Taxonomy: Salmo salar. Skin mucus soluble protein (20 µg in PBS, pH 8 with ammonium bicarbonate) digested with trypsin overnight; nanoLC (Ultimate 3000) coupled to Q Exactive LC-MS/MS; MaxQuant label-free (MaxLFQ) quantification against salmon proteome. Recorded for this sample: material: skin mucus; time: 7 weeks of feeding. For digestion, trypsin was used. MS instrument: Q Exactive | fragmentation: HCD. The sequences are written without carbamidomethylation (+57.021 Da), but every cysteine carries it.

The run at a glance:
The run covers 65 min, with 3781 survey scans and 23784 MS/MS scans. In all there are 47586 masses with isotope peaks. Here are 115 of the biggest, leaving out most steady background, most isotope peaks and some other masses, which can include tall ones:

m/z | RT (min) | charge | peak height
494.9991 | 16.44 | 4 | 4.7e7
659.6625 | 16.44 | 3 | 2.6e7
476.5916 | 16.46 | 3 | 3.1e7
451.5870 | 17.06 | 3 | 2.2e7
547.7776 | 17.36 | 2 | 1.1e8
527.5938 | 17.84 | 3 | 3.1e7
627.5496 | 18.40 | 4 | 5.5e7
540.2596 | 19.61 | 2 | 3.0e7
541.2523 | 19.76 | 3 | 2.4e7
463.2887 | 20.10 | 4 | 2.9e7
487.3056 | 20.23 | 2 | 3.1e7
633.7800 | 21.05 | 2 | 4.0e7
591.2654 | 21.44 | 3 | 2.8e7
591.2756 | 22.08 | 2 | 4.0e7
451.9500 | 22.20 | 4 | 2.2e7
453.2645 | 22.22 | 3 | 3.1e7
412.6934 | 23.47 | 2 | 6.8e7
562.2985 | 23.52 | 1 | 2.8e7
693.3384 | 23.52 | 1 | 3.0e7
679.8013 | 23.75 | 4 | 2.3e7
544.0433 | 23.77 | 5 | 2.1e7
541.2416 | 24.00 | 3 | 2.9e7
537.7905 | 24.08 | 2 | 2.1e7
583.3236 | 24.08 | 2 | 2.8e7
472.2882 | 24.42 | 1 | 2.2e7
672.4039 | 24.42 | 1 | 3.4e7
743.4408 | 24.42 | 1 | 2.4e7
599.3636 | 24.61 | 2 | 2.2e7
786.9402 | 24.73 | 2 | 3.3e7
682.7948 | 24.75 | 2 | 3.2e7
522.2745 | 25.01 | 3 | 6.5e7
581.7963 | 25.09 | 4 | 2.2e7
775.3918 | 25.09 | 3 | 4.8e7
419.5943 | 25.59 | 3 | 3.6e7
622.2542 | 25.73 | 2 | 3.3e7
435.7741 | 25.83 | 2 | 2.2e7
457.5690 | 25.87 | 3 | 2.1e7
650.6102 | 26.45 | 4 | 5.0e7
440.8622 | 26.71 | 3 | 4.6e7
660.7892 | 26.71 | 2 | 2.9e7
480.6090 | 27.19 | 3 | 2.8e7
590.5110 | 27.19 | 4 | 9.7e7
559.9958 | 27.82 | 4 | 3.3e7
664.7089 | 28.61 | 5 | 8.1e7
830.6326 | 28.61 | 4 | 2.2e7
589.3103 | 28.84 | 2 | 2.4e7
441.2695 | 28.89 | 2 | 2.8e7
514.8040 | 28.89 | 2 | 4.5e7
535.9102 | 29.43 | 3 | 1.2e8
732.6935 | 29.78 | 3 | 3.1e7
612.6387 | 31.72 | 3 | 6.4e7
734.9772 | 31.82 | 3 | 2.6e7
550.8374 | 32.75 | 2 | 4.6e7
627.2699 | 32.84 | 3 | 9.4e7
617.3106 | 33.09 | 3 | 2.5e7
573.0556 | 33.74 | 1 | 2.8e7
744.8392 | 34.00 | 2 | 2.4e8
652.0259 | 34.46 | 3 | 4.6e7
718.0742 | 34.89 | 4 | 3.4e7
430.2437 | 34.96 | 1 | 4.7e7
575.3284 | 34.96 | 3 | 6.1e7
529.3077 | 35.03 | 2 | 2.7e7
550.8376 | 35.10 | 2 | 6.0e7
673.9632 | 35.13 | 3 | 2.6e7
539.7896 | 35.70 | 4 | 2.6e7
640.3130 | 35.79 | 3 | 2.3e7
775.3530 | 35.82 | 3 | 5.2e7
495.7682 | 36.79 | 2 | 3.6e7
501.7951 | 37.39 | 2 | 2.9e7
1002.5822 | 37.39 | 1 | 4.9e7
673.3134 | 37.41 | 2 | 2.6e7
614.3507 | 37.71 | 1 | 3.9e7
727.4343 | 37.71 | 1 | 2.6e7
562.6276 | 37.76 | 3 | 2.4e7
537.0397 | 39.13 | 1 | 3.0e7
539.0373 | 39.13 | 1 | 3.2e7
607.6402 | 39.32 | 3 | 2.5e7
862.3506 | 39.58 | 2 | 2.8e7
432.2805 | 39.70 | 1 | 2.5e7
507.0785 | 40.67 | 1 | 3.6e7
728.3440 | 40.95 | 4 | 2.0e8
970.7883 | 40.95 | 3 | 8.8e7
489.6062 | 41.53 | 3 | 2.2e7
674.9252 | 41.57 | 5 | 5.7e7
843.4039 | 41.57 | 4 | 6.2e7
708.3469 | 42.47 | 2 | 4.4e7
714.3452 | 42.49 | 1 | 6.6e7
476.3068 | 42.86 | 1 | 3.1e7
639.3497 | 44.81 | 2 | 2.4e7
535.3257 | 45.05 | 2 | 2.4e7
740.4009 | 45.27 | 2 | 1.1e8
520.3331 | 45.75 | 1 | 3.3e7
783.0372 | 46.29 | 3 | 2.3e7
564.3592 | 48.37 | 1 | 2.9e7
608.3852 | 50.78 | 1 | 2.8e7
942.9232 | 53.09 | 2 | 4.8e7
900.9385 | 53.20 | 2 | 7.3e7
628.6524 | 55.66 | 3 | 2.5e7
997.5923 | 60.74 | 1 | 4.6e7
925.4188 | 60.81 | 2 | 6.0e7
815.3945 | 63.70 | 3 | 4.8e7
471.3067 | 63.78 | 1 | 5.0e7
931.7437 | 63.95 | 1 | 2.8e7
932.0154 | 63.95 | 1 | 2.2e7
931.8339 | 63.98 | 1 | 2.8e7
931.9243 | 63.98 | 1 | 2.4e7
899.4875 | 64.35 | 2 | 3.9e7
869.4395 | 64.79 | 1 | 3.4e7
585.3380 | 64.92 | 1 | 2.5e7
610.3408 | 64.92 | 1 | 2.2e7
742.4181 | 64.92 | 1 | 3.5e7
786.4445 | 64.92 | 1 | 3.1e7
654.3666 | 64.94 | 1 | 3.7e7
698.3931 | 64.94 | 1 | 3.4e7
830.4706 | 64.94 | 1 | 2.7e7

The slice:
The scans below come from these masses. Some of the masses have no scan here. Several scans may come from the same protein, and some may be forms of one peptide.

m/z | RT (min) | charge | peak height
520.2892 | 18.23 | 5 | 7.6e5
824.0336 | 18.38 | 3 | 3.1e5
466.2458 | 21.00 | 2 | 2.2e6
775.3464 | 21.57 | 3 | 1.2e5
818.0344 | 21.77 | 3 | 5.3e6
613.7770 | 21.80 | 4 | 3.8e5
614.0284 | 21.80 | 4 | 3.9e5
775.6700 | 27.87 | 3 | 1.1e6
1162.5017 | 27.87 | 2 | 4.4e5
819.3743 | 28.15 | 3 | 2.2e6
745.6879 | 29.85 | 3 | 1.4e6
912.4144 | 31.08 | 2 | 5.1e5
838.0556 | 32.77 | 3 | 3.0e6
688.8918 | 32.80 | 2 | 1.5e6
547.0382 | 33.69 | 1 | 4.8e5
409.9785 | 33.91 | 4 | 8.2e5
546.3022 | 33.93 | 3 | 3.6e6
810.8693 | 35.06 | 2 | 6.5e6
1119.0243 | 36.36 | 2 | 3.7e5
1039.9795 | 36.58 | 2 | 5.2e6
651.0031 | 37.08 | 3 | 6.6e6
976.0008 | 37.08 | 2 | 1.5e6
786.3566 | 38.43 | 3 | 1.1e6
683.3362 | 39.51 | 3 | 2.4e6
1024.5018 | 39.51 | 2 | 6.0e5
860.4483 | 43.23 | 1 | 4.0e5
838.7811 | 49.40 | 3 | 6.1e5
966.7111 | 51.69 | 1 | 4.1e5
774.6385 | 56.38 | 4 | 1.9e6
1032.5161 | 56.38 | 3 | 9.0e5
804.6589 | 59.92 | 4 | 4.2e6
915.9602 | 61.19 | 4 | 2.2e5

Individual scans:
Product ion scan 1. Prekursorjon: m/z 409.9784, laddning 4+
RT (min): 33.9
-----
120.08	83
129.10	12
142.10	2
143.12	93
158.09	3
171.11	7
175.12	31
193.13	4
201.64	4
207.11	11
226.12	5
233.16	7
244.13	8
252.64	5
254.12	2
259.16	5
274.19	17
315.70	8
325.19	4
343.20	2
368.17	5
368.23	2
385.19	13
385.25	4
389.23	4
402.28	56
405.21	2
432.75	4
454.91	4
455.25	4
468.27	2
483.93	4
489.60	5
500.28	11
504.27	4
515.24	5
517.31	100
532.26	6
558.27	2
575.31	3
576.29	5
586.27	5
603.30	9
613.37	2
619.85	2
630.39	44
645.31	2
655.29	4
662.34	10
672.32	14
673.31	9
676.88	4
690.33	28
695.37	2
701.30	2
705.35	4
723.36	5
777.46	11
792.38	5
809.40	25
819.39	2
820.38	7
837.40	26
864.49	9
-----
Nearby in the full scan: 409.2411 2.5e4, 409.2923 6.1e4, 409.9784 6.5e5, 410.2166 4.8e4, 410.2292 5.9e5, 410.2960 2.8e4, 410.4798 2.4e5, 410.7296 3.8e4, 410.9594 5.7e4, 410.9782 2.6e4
Best candidate: GLNNRFASFIDKVR (99%)
Protein: Keratin, type II cytoskeletal cochleal (LOC106572750, A0A1S3MHY1) (or a close relative)
Ion assignments: y1 +R = 175.12; y2 +V = 274.19; y3 +K = 402.28; y3^2 = 201.64; y4 +D = 517.31; y4^2 = 259.16; y5 +I = 630.39; y5^2 = 315.70; y6 +F = 777.46; y6^2 = 389.23; y7 +S = 864.49; y7^2 = 432.75; y8^2 +A = 468.27; y10^2 +RF = 619.85; y11^2 +N = 676.88; y12^3 +N = 489.60; b2 +GL = 171.11; y1-17 = 158.09; y3-17 = 385.25; y3-17^2 = 193.13; y4-17 = 500.28; y5-17 = 613.37; a2 = 143.12; int(DK) = 244.13; int(DKV) = 343.20; int(NNR) = 385.19; int(NNRF) = 532.26; imm(F) = 120.08

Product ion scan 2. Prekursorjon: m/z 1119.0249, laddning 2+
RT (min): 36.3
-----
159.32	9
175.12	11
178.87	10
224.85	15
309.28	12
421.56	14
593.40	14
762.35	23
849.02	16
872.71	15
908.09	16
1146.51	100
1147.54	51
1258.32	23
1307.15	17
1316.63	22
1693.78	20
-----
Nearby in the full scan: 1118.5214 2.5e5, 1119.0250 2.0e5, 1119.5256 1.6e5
Best candidate: RSVGGSGGGGFGLGGGGGVSSYSYR at M+2 (60%)
Protein: Keratin, type II cytoskeletal cochleal (LOC106572750, A0A1S3MHY1) (or a close relative), if the peptide is right
Ion assignments: y1 +R = 175.12; y6 = 762.35; y12 = 1146.51; y14 +GL = 1316.63

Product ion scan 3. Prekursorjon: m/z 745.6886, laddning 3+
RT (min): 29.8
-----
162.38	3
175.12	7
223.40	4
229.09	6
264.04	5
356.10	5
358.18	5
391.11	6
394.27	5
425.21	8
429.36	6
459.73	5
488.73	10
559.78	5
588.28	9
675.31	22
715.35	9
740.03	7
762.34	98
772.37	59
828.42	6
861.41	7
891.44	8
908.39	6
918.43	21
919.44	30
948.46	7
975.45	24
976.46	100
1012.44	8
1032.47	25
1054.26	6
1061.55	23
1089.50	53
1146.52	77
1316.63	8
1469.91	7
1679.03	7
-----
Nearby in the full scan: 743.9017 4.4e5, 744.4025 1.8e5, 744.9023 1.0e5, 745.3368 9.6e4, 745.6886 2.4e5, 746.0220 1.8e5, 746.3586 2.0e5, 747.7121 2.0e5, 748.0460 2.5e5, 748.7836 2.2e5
Best candidate: RSVGGSGGGGFGLGGGGGVSSYSYR (99%)
Protein: Keratin, type II cytoskeletal cochleal (LOC106572750, A0A1S3MHY1) (or a close relative)
Ion assignments: y1 +R = 175.12; y3 +SY = 425.21; y4 +Y = 588.28; y5 +S = 675.31; y6 +S = 762.34; y7 +V = 861.41; y8 +G = 918.43; y9 +G = 975.45; y10 +G = 1032.47; y11 +G = 1089.50; y12 +G = 1146.52; y14 +GL = 1316.63; b9 = 715.35; b9^2 = 358.18; b10 +G = 772.37; b11 +F = 919.44; b12 +G = 976.46; b12^2 = 488.73; a11 = 891.44; a12 = 948.46; int(GGGG) = 229.09

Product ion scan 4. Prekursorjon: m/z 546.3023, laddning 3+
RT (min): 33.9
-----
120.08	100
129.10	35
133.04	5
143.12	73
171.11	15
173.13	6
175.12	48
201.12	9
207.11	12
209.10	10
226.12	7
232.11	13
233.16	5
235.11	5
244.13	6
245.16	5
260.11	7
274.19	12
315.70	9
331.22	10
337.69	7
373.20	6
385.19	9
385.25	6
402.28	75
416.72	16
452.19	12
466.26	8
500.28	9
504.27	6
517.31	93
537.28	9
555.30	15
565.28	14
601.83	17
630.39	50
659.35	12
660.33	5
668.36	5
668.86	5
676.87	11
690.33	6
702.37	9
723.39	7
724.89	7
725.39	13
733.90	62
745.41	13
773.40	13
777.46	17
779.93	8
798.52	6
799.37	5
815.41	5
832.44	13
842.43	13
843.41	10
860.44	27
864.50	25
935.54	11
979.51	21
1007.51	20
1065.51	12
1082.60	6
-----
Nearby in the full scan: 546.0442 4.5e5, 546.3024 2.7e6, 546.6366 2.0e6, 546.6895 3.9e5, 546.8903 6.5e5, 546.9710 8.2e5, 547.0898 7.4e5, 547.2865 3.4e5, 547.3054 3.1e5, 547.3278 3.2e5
Same neutral mass as scan 1, at another charge and at about the same time. Shared peaks include scan 1's y2, y3, y4, y5, y5^2, y6, y7 and y11^2.
Best candidate: GLNNRFASFIDKVR (99%)
Protein: Keratin, type II cytoskeletal cochleal (LOC106572750, A0A1S3MHY1) (or a close relative)
Ion assignments: y1 +R = 175.12; y2 +V = 274.19; y3 +K = 402.28; y4 +D = 517.31; y5 +I = 630.39; y5^2 = 315.70; y6 +F = 777.46; y7 +S = 864.50; y8 +A = 935.54; y9 +F = 1082.60; y11^2 +NR = 676.87; y12^2 +N = 733.90; b2 +GL = 171.11; b5 +NNR = 555.30; b6 +F = 702.37; b7 +A = 773.40; b8 +S = 860.44; b9 +F = 1007.51; y3-17 = 385.25; y4-17 = 500.28; y11-17^2 = 668.36; y12-18^2 = 724.89; y12-17^2 = 725.39; b8-18 = 842.43; b8-17 = 843.41; a2 = 143.12; a7 = 745.41; a8 = 832.44; a9 = 979.51; int(SF-28) = 207.11; int(SF) = 235.11; int(DK) = 244.13; int(NNR) = 385.19; imm(F) = 120.08; y11-17^2 isotope = 668.86

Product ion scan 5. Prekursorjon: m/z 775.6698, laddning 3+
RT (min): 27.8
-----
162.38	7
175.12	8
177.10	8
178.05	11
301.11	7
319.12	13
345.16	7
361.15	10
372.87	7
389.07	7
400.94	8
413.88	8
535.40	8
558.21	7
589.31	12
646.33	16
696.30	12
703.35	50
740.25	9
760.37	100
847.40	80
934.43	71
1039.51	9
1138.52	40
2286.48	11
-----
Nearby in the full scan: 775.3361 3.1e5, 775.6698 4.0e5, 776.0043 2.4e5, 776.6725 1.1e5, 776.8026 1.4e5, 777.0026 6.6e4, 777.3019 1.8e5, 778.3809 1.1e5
Best candidate: SSGSMSGGFGSSRGFSSGGGGGGGSVR at M+2 (90%)
Protein: Keratin, type II cytoskeletal cochleal (LOC106572750, A0A1S3MHY1) (or a close relative)
Ion assignments: y1 +R = 175.12; y7 = 589.31; y8 +G = 646.33; y9 +G = 703.35; y10 +G = 760.37; y11 +S = 847.40; y12 +S = 934.43; y14 +GF = 1138.52; b4 = 319.12; b4-18 = 301.11

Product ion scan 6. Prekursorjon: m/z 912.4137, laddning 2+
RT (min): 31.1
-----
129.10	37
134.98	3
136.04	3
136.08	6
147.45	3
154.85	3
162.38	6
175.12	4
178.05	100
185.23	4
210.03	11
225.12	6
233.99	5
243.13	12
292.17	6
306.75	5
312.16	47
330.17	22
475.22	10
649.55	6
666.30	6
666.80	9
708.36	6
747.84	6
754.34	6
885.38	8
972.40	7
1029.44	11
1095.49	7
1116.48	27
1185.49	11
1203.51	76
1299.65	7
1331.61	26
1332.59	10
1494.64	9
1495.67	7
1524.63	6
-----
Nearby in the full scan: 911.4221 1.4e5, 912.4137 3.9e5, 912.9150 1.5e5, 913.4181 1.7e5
Best candidate: (ac)-SISYKSSGSMSGGFGSSR (99%)
Protein: Keratin, type II cytoskeletal cochleal (LOC106572750, A0A1S3MHY1) (or a close relative)
Ion assignments: y1 +R = 175.12; y8 = 754.34; y9 +M = 885.38; y11 +GS = 1029.44; y12 +S = 1116.48; y13 +S = 1203.51; y14 +K = 1331.61; y14^2 = 666.30; y15 +Y = 1494.64; y15^2 = 747.84; b2 +(ac)-SI = 243.13; b3 +S = 330.17; b6 +YKS = 708.36; y13-18 = 1185.49; b2-18 = 225.12; b3-18 = 312.16; b4-18 = 475.22; int(YK) = 292.17; imm(Y) = 136.08; y14^2 isotope = 666.80

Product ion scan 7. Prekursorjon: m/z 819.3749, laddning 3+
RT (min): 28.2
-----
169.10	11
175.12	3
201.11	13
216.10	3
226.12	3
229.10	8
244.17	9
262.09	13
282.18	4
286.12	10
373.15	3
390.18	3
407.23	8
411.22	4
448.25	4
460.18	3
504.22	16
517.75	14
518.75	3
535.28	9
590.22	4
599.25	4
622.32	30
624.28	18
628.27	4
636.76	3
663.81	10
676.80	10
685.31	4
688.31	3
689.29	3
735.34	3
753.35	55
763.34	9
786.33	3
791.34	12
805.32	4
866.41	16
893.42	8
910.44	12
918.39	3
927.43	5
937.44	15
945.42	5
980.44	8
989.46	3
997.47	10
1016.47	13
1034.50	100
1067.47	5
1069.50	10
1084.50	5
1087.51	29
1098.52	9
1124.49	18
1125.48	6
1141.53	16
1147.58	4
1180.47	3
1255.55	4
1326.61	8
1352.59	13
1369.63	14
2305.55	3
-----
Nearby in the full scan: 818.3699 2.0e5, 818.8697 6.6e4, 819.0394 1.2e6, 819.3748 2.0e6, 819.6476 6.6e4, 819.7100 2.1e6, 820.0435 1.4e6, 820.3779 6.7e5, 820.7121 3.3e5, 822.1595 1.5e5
Best candidate: KSFSSFSSSAAPMGSSR(cit)MSSSSVR (90%)
Protein: a variant or close relative of Keratin, type II cytoskeletal cochleal (LOC106572750, A0A1S3MHY1)
Ion assignments: y1 +R = 175.12; y4 +SSV = 448.25; y5 +S = 535.28; y6 +S = 622.32; y7 +M = 753.35; y8 +R(cit) = 910.44; y9 +S = 997.47; y10 +S = 1084.50; y11 +G = 1141.53; y13 +PM = 1369.63; y13^2 = 685.31; b9 = 945.42; b10 +A = 1016.47; b11 +A = 1087.51; y7-18 = 735.34; y8-17 = 893.42; y9-17 = 980.44; y10-17 = 1067.47; y11-17 = 1124.49; y12-17 = 1255.55; y12-17^2 = 628.27; y13-17 = 1352.59; y13-17^2 = 676.80; y16-17^2 = 791.34; b9-18 = 927.43; b11-18 = 1069.50; int(AP) = 169.10; int(PM-28) = 201.11; int(PM) = 229.10; int(PMG) = 286.12; int(PMGS) = 373.15; int(PMGSS) = 460.18

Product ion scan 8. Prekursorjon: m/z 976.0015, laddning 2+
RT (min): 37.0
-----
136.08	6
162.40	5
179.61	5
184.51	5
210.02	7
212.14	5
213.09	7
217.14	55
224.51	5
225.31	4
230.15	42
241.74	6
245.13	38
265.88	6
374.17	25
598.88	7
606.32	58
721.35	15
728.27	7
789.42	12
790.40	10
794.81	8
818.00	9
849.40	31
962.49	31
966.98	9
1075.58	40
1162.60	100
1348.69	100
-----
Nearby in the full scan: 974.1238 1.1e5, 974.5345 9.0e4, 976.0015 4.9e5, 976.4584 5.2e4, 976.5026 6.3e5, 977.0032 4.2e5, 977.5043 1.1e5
Best candidate: MLETKWSLLQDQTTTR (99%)
Protein: Keratin, type II cytoskeletal cochleal (LOC106572750, A0A1S3MHY1) (or a close relative)
Ion assignments: y5 = 606.32; y6 +D = 721.35; y7 +Q = 849.40; y8 +L = 962.49; y9 +L = 1075.58; y10 +S = 1162.60; y11 +W = 1348.69; y13^2 +TK = 789.42; b2 +ML = 245.13; b3 +E = 374.17; a2 = 217.14; int(TK-18) = 212.14; int(TK) = 230.15

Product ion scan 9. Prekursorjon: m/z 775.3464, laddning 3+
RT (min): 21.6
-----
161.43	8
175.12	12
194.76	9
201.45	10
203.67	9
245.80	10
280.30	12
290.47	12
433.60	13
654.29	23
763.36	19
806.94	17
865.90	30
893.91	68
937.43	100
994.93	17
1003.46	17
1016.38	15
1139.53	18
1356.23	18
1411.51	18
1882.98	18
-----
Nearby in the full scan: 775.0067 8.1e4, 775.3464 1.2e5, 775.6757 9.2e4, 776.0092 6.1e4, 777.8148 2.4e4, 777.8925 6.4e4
Best candidate: SSGSMSGGFGSSRGFSSGGGGGGGSVR at M+1 (60%)
Protein: Keratin, type II cytoskeletal cochleal (LOC106572750, A0A1S3MHY1) (or a close relative), if the peptide is right
Ion assignments: y1 +R = 175.12; y18^2 = 763.36; y21^2 +GGF = 893.91; y22^2 +S = 937.43

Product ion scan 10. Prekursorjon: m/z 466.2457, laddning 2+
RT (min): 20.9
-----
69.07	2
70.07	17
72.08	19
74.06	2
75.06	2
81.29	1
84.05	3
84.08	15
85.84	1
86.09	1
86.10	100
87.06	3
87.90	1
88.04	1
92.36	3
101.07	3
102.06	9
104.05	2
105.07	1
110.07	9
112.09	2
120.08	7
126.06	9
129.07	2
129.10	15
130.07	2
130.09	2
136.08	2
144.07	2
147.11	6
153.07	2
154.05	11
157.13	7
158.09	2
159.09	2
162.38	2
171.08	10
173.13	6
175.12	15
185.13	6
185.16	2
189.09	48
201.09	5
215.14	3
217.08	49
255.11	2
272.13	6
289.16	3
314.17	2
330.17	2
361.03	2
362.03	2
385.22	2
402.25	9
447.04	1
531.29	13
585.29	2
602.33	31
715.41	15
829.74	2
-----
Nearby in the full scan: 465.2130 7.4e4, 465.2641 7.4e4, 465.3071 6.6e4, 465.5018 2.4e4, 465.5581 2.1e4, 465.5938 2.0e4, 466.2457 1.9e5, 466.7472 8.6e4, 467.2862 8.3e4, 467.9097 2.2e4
Best candidate: SEIAELNR (99%)
Protein: a variant or close relative of Keratin, type II cytoskeletal cochleal (LOC106572750, A0A1S3MHY1)
Ion assignments: y1 +R = 175.12; y2 +N = 289.16; y3 +L = 402.25; y4 +E = 531.29; y5 +A = 602.33; y6 +I = 715.41; b2 +SE = 217.08; b3 +I = 330.17; y1-17 = 158.09; y2-17 = 272.13; y3-17 = 385.22; y5-17 = 585.29; a2 = 189.09; int(IA-28) = 157.13; int(IA) = 185.13; int(AE) = 201.09; int(EIA) = 314.17; imm(E-18) = 84.05; imm(L/I) = 86.10; imm(N) = 87.06; imm(E) = 102.06; imm(R-17) = 112.09

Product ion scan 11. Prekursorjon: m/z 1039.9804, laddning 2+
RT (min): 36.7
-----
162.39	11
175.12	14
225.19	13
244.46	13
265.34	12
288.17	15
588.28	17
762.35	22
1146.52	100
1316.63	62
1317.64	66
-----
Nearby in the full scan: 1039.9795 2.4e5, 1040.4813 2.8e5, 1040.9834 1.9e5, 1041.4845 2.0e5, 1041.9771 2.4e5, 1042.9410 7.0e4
Against scan 3, the neutral mass is about 156.10 Da lighter. The peaks in common include that scan's y1, y4, y6, y12 and y14.
Best candidate: SVGGSGGGGFGLGGGGGVSSYSYR (60%)
Protein: Keratin, type II cytoskeletal cochleal (LOC106572750, A0A1S3MHY1) (or a close relative), if the peptide is right
Ion assignments: y1 +R = 175.12; y4 +YSY = 588.28; y6 +SS = 762.35; y12 = 1146.52; y14 +GL = 1316.63; b18 = 1317.64

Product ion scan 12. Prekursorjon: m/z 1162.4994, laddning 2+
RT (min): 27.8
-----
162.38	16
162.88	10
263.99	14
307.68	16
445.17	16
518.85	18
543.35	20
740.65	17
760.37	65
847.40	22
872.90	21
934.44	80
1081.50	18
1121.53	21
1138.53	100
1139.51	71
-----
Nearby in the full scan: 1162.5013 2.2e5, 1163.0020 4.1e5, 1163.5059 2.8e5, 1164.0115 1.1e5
Best candidate: SSGSMSGGFGSSRGFSSGGGGGGGSVR at M+1 (60%)
Protein: Keratin, type II cytoskeletal cochleal (LOC106572750, A0A1S3MHY1) (or a close relative), if the peptide is right
Ion assignments: y10 = 760.37; y11 +S = 847.40; y12 +S = 934.44; y13 +F = 1081.50; y14 +G = 1138.53

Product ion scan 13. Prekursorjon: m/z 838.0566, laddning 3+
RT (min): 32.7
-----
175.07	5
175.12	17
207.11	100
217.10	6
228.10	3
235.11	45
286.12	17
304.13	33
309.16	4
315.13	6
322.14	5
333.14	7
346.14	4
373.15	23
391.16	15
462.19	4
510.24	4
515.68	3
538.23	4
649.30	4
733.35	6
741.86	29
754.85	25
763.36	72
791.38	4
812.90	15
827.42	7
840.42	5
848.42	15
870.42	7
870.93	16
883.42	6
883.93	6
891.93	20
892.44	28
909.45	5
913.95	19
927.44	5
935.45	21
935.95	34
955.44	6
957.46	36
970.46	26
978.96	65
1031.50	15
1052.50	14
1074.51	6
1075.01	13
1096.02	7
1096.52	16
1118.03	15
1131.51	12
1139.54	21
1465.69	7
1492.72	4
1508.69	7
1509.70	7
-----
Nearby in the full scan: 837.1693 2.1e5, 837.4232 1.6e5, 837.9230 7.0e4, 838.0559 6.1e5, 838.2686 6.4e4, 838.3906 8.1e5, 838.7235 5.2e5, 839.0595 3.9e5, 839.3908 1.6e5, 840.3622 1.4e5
Best candidate: SFSSFSSSAVPMGSSR(cit)MSSSSVRR (40%)
Protein: Keratin, type II cytoskeletal cochleal (LOC106572750, A0A1S3MHY1) (or a close relative), if the peptide is right
Ion assignments: y1 +R = 175.12; y8 = 909.45; y14^2 = 763.36; y15^2 +V = 812.90; y16^2 +A = 848.42; y17^2 +S = 891.93; y18^2 +S = 935.45; y19^2 +S = 978.96; y20^2 +F = 1052.50; y21^2 +S = 1096.02; y22^2 +S = 1139.54; b2 +SF = 235.11; b3 +S = 322.14; y14-17 = 1508.69; y14-17^2 = 754.85; y17-17^2 = 883.42; y19-17^2 = 970.46; b2-18 = 217.10; b3-18 = 304.13; b4-18 = 391.16; b5-18 = 538.23; a2 = 207.11; int(SS) = 175.07; int(SSSA) = 333.14; y18^2 isotope = 935.95; y21^2 isotope = 1096.52; y14-17 isotope = 1509.70

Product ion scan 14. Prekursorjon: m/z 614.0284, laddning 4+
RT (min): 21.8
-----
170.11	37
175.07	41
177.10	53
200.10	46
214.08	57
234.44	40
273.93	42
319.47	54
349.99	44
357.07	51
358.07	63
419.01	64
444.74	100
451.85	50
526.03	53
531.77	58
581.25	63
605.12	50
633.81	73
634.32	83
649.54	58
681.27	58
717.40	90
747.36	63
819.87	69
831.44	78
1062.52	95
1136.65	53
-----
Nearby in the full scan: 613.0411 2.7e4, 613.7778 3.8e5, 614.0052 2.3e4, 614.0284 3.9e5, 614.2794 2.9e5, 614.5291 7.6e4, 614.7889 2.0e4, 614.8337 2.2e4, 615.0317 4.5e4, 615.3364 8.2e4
Best candidate: SSGSMSGGFGSSRGFSSGGGGGGGSVRK at M+2 (60%)
Protein: Keratin, type II cytoskeletal cochleal (LOC106572750, A0A1S3MHY1) (or a close relative), if the peptide is right
Ion assignments: y8 = 717.40; y10 +GG = 831.44; y11^2 +G = 444.74; y13 +SS = 1062.52; y13^2 = 531.77; y15^2 +GF = 633.81; b2 +SS = 175.07; b3-18 = 214.08; y15^2 isotope = 634.32

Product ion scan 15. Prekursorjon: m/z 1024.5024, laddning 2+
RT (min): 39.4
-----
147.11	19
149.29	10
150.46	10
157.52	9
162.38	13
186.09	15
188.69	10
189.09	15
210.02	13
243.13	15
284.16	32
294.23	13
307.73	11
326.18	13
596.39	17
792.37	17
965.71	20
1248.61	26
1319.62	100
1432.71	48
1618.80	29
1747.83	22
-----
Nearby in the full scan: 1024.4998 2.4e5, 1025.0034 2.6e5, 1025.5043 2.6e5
Best candidate: STLEGQIAEAEERGEMAVK (90%)
Protein: a variant or close relative of Keratin, type II cytoskeletal cochleal (LOC106572750, A0A1S3MHY1)
Ion assignments: y1 +K = 147.11; y12 = 1319.62; y13 +I = 1432.71; b2 +ST = 189.09; b3-18 = 284.16; b15-17^2 = 792.37; int(GQ) = 186.09; int(LE) = 243.13

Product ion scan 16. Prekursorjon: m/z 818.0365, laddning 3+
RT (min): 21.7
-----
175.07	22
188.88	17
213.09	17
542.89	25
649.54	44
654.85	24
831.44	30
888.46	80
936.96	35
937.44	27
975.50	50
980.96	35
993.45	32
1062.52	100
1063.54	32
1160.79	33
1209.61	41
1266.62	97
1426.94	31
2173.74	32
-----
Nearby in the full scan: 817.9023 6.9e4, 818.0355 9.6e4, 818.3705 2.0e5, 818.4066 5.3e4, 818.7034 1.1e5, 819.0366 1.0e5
Best candidate: SSGSMSGGFGSSRGFSSGGGGGGGSVRK at M+1 (90%)
Protein: Keratin, type II cytoskeletal cochleal (LOC106572750, A0A1S3MHY1) (or a close relative)
Ion assignments: y10 = 831.44; y11 +G = 888.46; y12 +S = 975.50; y13 +S = 1062.52; y14 +F = 1209.61; y15 +G = 1266.62; b2 +SS = 175.07

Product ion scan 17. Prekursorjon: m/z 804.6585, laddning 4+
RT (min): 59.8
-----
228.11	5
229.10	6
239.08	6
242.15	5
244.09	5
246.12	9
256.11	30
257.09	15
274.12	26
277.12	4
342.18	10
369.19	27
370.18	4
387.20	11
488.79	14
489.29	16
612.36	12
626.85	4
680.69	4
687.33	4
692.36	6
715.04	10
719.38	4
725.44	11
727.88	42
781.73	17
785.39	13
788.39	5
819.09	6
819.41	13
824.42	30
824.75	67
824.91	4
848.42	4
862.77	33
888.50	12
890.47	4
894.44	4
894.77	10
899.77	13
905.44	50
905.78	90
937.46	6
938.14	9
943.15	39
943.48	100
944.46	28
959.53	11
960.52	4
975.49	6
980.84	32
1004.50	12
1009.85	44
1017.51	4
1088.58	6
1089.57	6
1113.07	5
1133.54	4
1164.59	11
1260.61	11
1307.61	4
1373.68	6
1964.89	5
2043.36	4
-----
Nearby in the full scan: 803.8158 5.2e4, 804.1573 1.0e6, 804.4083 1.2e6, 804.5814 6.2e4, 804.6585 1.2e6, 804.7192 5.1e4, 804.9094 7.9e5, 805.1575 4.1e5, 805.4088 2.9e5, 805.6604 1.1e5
Best candidate: WSLLQDQTTTRSNIDAMFEAYIANLRR at M+2 (95%)
Protein: Keratin, type II cytoskeletal cochleal (LOC106572750, A0A1S3MHY1) (or a close relative)
Ion assignments: y8^2 = 488.79; y10^2 +FE = 626.85; y11^2 +M = 692.36; y12^2 +A = 727.88; y13^2 +D = 785.39; y17^3 = 680.69; y20^3 +TTT = 781.73; y21^3 +Q = 824.42; y22^3 +D = 862.77; y23^3 +Q = 905.44; y24^3 +L = 943.15; y25^3 +L = 980.84; y26^3 +S = 1009.85; b2 +WS = 274.12; b3 +L = 387.20; y5-17 = 612.36; y6-17 = 725.44; y7-17 = 888.50; y8-17 = 959.53; y9-17 = 1088.58; y12-17^2 = 719.38; y19-17^2 = 1113.07; b2-18 = 256.11; b3-18 = 369.19; a2 = 246.12; int(LQ) = 242.15; int(QD) = 244.09; int(FE) = 277.12; y8^2 isotope = 489.29; y21^3 isotope = 824.75; y23^3 isotope = 905.78; y24^3 isotope = 943.48

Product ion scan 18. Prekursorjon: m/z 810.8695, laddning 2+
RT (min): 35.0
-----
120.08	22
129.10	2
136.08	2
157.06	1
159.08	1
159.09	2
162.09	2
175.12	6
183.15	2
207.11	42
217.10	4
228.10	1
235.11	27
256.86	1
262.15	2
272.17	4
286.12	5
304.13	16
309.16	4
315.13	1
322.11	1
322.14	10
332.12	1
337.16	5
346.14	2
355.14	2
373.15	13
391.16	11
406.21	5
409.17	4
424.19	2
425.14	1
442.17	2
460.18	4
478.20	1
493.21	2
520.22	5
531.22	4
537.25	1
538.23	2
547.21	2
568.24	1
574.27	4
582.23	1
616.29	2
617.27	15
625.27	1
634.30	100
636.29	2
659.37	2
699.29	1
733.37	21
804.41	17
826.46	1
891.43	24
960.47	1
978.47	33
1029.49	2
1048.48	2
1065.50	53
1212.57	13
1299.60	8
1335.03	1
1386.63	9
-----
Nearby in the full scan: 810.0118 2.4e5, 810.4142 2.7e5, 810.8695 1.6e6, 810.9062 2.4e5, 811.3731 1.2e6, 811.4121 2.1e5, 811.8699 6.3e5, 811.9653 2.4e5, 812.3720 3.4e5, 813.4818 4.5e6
Best candidate: SFSSFSSSAVPMGSSR (99%)
Protein: Keratin, type II cytoskeletal cochleal (LOC106572750, A0A1S3MHY1) (or a close relative)
Ion assignments: y1 +R = 175.12; y2 +S = 262.15; y4 +GS = 406.21; y5 +M = 537.25; y6 +P = 634.30; y7 +V = 733.37; y8 +A = 804.41; y9 +S = 891.43; y10 +S = 978.47; y11 +S = 1065.50; y12 +F = 1212.57; y13 +S = 1299.60; y14 +S = 1386.63; b2 +SF = 235.11; b3 +S = 322.14; b4 +S = 409.17; y5-17 = 520.22; y6-18 = 616.29; y6-17 = 617.27; b2-18 = 217.10; b3-18 = 304.13; b4-18 = 391.16; b5-18 = 538.23; b6-18 = 625.27; a2 = 207.11; int(SA) = 159.08; int(PMG) = 286.12; int(PMGS) = 373.15; imm(F) = 120.08

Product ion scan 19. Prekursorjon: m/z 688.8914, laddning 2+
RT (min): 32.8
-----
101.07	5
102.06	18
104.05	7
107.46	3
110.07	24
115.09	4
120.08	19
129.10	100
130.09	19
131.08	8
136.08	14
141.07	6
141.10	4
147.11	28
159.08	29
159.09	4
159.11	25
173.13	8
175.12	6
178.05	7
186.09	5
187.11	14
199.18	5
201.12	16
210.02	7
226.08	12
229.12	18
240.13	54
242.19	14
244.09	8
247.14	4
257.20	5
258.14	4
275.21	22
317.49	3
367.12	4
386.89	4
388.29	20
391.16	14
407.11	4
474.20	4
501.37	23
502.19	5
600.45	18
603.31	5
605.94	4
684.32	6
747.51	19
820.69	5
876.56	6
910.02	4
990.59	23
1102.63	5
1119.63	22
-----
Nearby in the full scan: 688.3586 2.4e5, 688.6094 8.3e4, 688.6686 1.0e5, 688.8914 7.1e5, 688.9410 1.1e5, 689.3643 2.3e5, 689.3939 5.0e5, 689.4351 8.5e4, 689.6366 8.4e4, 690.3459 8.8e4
Best candidate: ASVENEFVLLKK (99%)
Protein: Keratin, type II cytoskeletal cochleal (LOC106572750, A0A1S3MHY1) (or a close relative)
Ion assignments: y1 +K = 147.11; y2 +K = 275.21; y3 +L = 388.29; y4 +L = 501.37; y5 +V = 600.45; y6 +F = 747.51; y7 +E = 876.56; y8 +N = 990.59; y9 +E = 1119.63; b2 +AS = 159.08; b3 +V = 258.14; y1-18 = 129.10; y1-17 = 130.09; y2-18 = 257.20; y9-17 = 1102.63; b2-18 = 141.07; b3-18 = 240.13; a2 = 131.08; int(SV-28) = 159.11; int(SV) = 187.11; int(VE-28) = 201.12; int(EN-18) = 226.08; int(VE) = 229.12; int(LK) = 242.19; int(EN) = 244.09; int(FV) = 247.14; int(NEF) = 391.16; imm(E) = 102.06; imm(F) = 120.08

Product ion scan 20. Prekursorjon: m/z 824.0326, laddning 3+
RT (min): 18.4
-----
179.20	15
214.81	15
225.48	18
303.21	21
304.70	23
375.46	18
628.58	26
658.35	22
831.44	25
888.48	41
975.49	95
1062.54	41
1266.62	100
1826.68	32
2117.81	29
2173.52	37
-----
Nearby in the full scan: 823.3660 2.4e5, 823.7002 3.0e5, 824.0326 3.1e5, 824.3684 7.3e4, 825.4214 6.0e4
Best candidate: SSGSM(ox)SGGFGSSRGFSSGGGGGGGSVRK at M+3 (60%)
Protein: Keratin, type II cytoskeletal cochleal (LOC106572750, A0A1S3MHY1) (or a close relative), if the peptide is right
Ion assignments: y2 +RK = 303.21; y10 = 831.44; y11 +G = 888.48; y12 +S = 975.49; y13 +S = 1062.54; y15 +GF = 1266.62

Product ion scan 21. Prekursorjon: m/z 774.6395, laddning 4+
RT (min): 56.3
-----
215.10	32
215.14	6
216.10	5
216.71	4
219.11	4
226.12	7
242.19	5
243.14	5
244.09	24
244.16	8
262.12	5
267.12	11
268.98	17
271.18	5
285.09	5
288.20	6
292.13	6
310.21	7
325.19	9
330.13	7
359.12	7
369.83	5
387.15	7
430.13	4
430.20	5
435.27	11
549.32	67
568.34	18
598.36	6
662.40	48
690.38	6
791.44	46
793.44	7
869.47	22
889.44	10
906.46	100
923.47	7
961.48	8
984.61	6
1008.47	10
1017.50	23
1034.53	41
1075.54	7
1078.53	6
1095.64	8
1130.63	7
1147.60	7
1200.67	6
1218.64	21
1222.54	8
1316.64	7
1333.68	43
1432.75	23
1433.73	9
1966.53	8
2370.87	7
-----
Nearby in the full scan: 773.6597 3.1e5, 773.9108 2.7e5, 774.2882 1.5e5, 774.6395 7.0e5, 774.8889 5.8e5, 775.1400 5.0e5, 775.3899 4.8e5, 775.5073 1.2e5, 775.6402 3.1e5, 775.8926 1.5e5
Best candidate: DVDGAYMNKVELEAKVDALQDEINFLR (99%)
Protein: a variant or close relative of Keratin, type II cytoskeletal cochleal (LOC106572750, A0A1S3MHY1)
Ion assignments: y2 +LR = 288.20; y3 +F = 435.27; y4 +N = 549.32; y5 +I = 662.40; y6 +E = 791.44; y7 +D = 906.46; y8 +Q = 1034.53; y9 +L = 1147.60; y10 +A = 1218.64; y11 +D = 1333.68; y12 +V = 1432.75; b2 +DV = 215.10; b3 +D = 330.13; b4 +G = 387.15; b11 = 1222.54; y2-17 = 271.18; y7-17 = 889.44; y8-17 = 1017.50; y11-17 = 1316.64; int(QD-28) = 216.10; int(NK) = 243.14; int(QD) = 244.09; int(NF) = 262.12; int(GAY) = 292.13

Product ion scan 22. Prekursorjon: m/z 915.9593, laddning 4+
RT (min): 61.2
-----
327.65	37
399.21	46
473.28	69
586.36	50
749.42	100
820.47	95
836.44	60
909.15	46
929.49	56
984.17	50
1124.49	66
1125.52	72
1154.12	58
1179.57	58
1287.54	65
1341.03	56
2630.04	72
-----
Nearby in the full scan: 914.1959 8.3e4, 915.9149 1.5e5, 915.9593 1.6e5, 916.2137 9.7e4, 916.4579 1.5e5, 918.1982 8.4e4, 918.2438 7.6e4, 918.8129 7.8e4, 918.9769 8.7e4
Best candidate: MLETKWSLLQDQTTTRSNIDAMFEAYIANLR at M+1 (55%)
Protein: Keratin, type II cytoskeletal cochleal (LOC106572750, A0A1S3MHY1) (or a close relative), if the peptide is right
Ion assignments: y4 = 473.28; y5 +I = 586.36; y6 +Y = 749.42; y7 +A = 820.47

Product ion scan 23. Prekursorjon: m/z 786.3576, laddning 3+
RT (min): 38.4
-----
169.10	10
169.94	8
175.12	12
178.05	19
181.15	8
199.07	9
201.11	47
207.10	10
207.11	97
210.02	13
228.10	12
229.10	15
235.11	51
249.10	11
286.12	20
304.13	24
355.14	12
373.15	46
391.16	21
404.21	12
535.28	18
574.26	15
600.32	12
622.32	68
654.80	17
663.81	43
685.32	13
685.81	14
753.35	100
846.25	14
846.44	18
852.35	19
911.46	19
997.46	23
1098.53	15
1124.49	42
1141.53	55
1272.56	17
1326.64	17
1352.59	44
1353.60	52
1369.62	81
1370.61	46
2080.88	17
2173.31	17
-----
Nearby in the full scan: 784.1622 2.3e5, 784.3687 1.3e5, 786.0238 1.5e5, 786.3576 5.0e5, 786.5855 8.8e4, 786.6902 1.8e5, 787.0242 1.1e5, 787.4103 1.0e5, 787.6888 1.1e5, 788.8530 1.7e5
Best candidate: SFSSFSSSAVPMGSSRMSSSSVR at M+2 (90%)
Protein: Keratin, type II cytoskeletal cochleal (LOC106572750, A0A1S3MHY1) (or a close relative)
Ion assignments: y1 +R = 175.12; y5 = 535.28; y6 +S = 622.32; y7 +M = 753.35; b2 +SF = 235.11; b13 = 1272.56; b3-18 = 304.13; b4-18 = 391.16; a2 = 207.11; int(PMG) = 286.12; int(PMGS) = 373.15

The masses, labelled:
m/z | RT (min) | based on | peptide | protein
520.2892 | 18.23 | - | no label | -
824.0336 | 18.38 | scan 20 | SSGSM(ox)SGGFGSSRGFSSGGGGGGGSVRK at M+3 (uncertain) | Keratin, type II cytoskeletal cochleal (A0A1S3MHY1) (or a close relative), if the peptide is right
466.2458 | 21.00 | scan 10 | SEIAELNR | a variant or close relative of Keratin, type II cytoskeletal cochleal (A0A1S3MHY1)
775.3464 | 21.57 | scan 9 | SSGSMSGGFGSSRGFSSGGGGGGGSVR at M+1 (uncertain) | Keratin, type II cytoskeletal cochleal (A0A1S3MHY1) (or a close relative), if the peptide is right
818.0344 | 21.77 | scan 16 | SSGSMSGGFGSSRGFSSGGGGGGGSVRK at M+1 | Keratin, type II cytoskeletal cochleal (A0A1S3MHY1) (or a close relative)
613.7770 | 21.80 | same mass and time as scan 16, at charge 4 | SSGSMSGGFGSSRGFSSGGGGGGGSVRK at M+1 | Keratin, type II cytoskeletal cochleal (A0A1S3MHY1) (or a close relative)
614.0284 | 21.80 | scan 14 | SSGSMSGGFGSSRGFSSGGGGGGGSVRK at M+2 (uncertain) | Keratin, type II cytoskeletal cochleal (A0A1S3MHY1) (or a close relative), if the peptide is right
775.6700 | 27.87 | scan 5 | SSGSMSGGFGSSRGFSSGGGGGGGSVR at M+2 | Keratin, type II cytoskeletal cochleal (A0A1S3MHY1) (or a close relative)
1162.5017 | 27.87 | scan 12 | SSGSMSGGFGSSRGFSSGGGGGGGSVR at M+1 (uncertain) | Keratin, type II cytoskeletal cochleal (A0A1S3MHY1) (or a close relative), if the peptide is right
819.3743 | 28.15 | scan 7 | KSFSSFSSSAAPMGSSR(cit)MSSSSVR | a variant or close relative of Keratin, type II cytoskeletal cochleal (A0A1S3MHY1)
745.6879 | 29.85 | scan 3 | RSVGGSGGGGFGLGGGGGVSSYSYR | Keratin, type II cytoskeletal cochleal (A0A1S3MHY1) (or a close relative)
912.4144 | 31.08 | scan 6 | (ac)-SISYKSSGSMSGGFGSSR | Keratin, type II cytoskeletal cochleal (A0A1S3MHY1) (or a close relative)
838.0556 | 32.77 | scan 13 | SFSSFSSSAVPMGSSR(cit)MSSSSVRR (only a guess) | Keratin, type II cytoskeletal cochleal (A0A1S3MHY1) (or a close relative), if the peptide is right
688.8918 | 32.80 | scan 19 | ASVENEFVLLKK | Keratin, type II cytoskeletal cochleal (A0A1S3MHY1) (or a close relative)
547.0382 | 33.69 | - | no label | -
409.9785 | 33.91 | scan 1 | GLNNRFASFIDKVR | Keratin, type II cytoskeletal cochleal (A0A1S3MHY1) (or a close relative)
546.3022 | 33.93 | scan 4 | GLNNRFASFIDKVR | Keratin, type II cytoskeletal cochleal (A0A1S3MHY1) (or a close relative)
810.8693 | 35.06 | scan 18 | SFSSFSSSAVPMGSSR | Keratin, type II cytoskeletal cochleal (A0A1S3MHY1) (or a close relative)
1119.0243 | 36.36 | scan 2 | RSVGGSGGGGFGLGGGGGVSSYSYR at M+2 (uncertain) | Keratin, type II cytoskeletal cochleal (A0A1S3MHY1) (or a close relative), if the peptide is right
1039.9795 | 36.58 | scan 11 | SVGGSGGGGFGLGGGGGVSSYSYR (uncertain) | Keratin, type II cytoskeletal cochleal (A0A1S3MHY1) (or a close relative), if the peptide is right
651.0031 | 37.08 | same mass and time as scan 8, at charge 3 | MLETKWSLLQDQTTTR | Keratin, type II cytoskeletal cochleal (A0A1S3MHY1) (or a close relative)
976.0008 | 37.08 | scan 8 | MLETKWSLLQDQTTTR | Keratin, type II cytoskeletal cochleal (A0A1S3MHY1) (or a close relative)
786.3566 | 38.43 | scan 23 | SFSSFSSSAVPMGSSRMSSSSVR at M+2 | Keratin, type II cytoskeletal cochleal (A0A1S3MHY1) (or a close relative)
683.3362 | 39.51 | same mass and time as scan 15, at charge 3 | STLEGQIAEAEERGEMAVK | a variant or close relative of Keratin, type II cytoskeletal cochleal (A0A1S3MHY1)
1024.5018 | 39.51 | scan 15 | STLEGQIAEAEERGEMAVK | a variant or close relative of Keratin, type II cytoskeletal cochleal (A0A1S3MHY1)
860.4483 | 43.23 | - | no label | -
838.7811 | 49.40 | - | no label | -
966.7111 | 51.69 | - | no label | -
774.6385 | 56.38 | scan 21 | DVDGAYMNKVELEAKVDALQDEINFLR | a variant or close relative of Keratin, type II cytoskeletal cochleal (A0A1S3MHY1)
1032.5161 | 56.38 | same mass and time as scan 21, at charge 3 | DVDGAYMNKVELEAKVDALQDEINFLR | a variant or close relative of Keratin, type II cytoskeletal cochleal (A0A1S3MHY1)
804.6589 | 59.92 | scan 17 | WSLLQDQTTTRSNIDAMFEAYIANLRR at M+2 | Keratin, type II cytoskeletal cochleal (A0A1S3MHY1) (or a close relative)
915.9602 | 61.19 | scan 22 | MLETKWSLLQDQTTTRSNIDAMFEAYIANLR at M+1 (uncertain) | Keratin, type II cytoskeletal cochleal (A0A1S3MHY1) (or a close relative), if the peptide is right

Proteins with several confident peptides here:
- Scans 1, 3, 4, 5, 6, 7, 8, 10, 15, 16, 17, 18, 19, 21 and 23: 14 peptides of Keratin, type II cytoskeletal cochleal (LOC106572750, A0A1S3MHY1) or of its close relatives. Scans 2, 9, 11, 12, 13, 14, 20 and 22 may belong here too.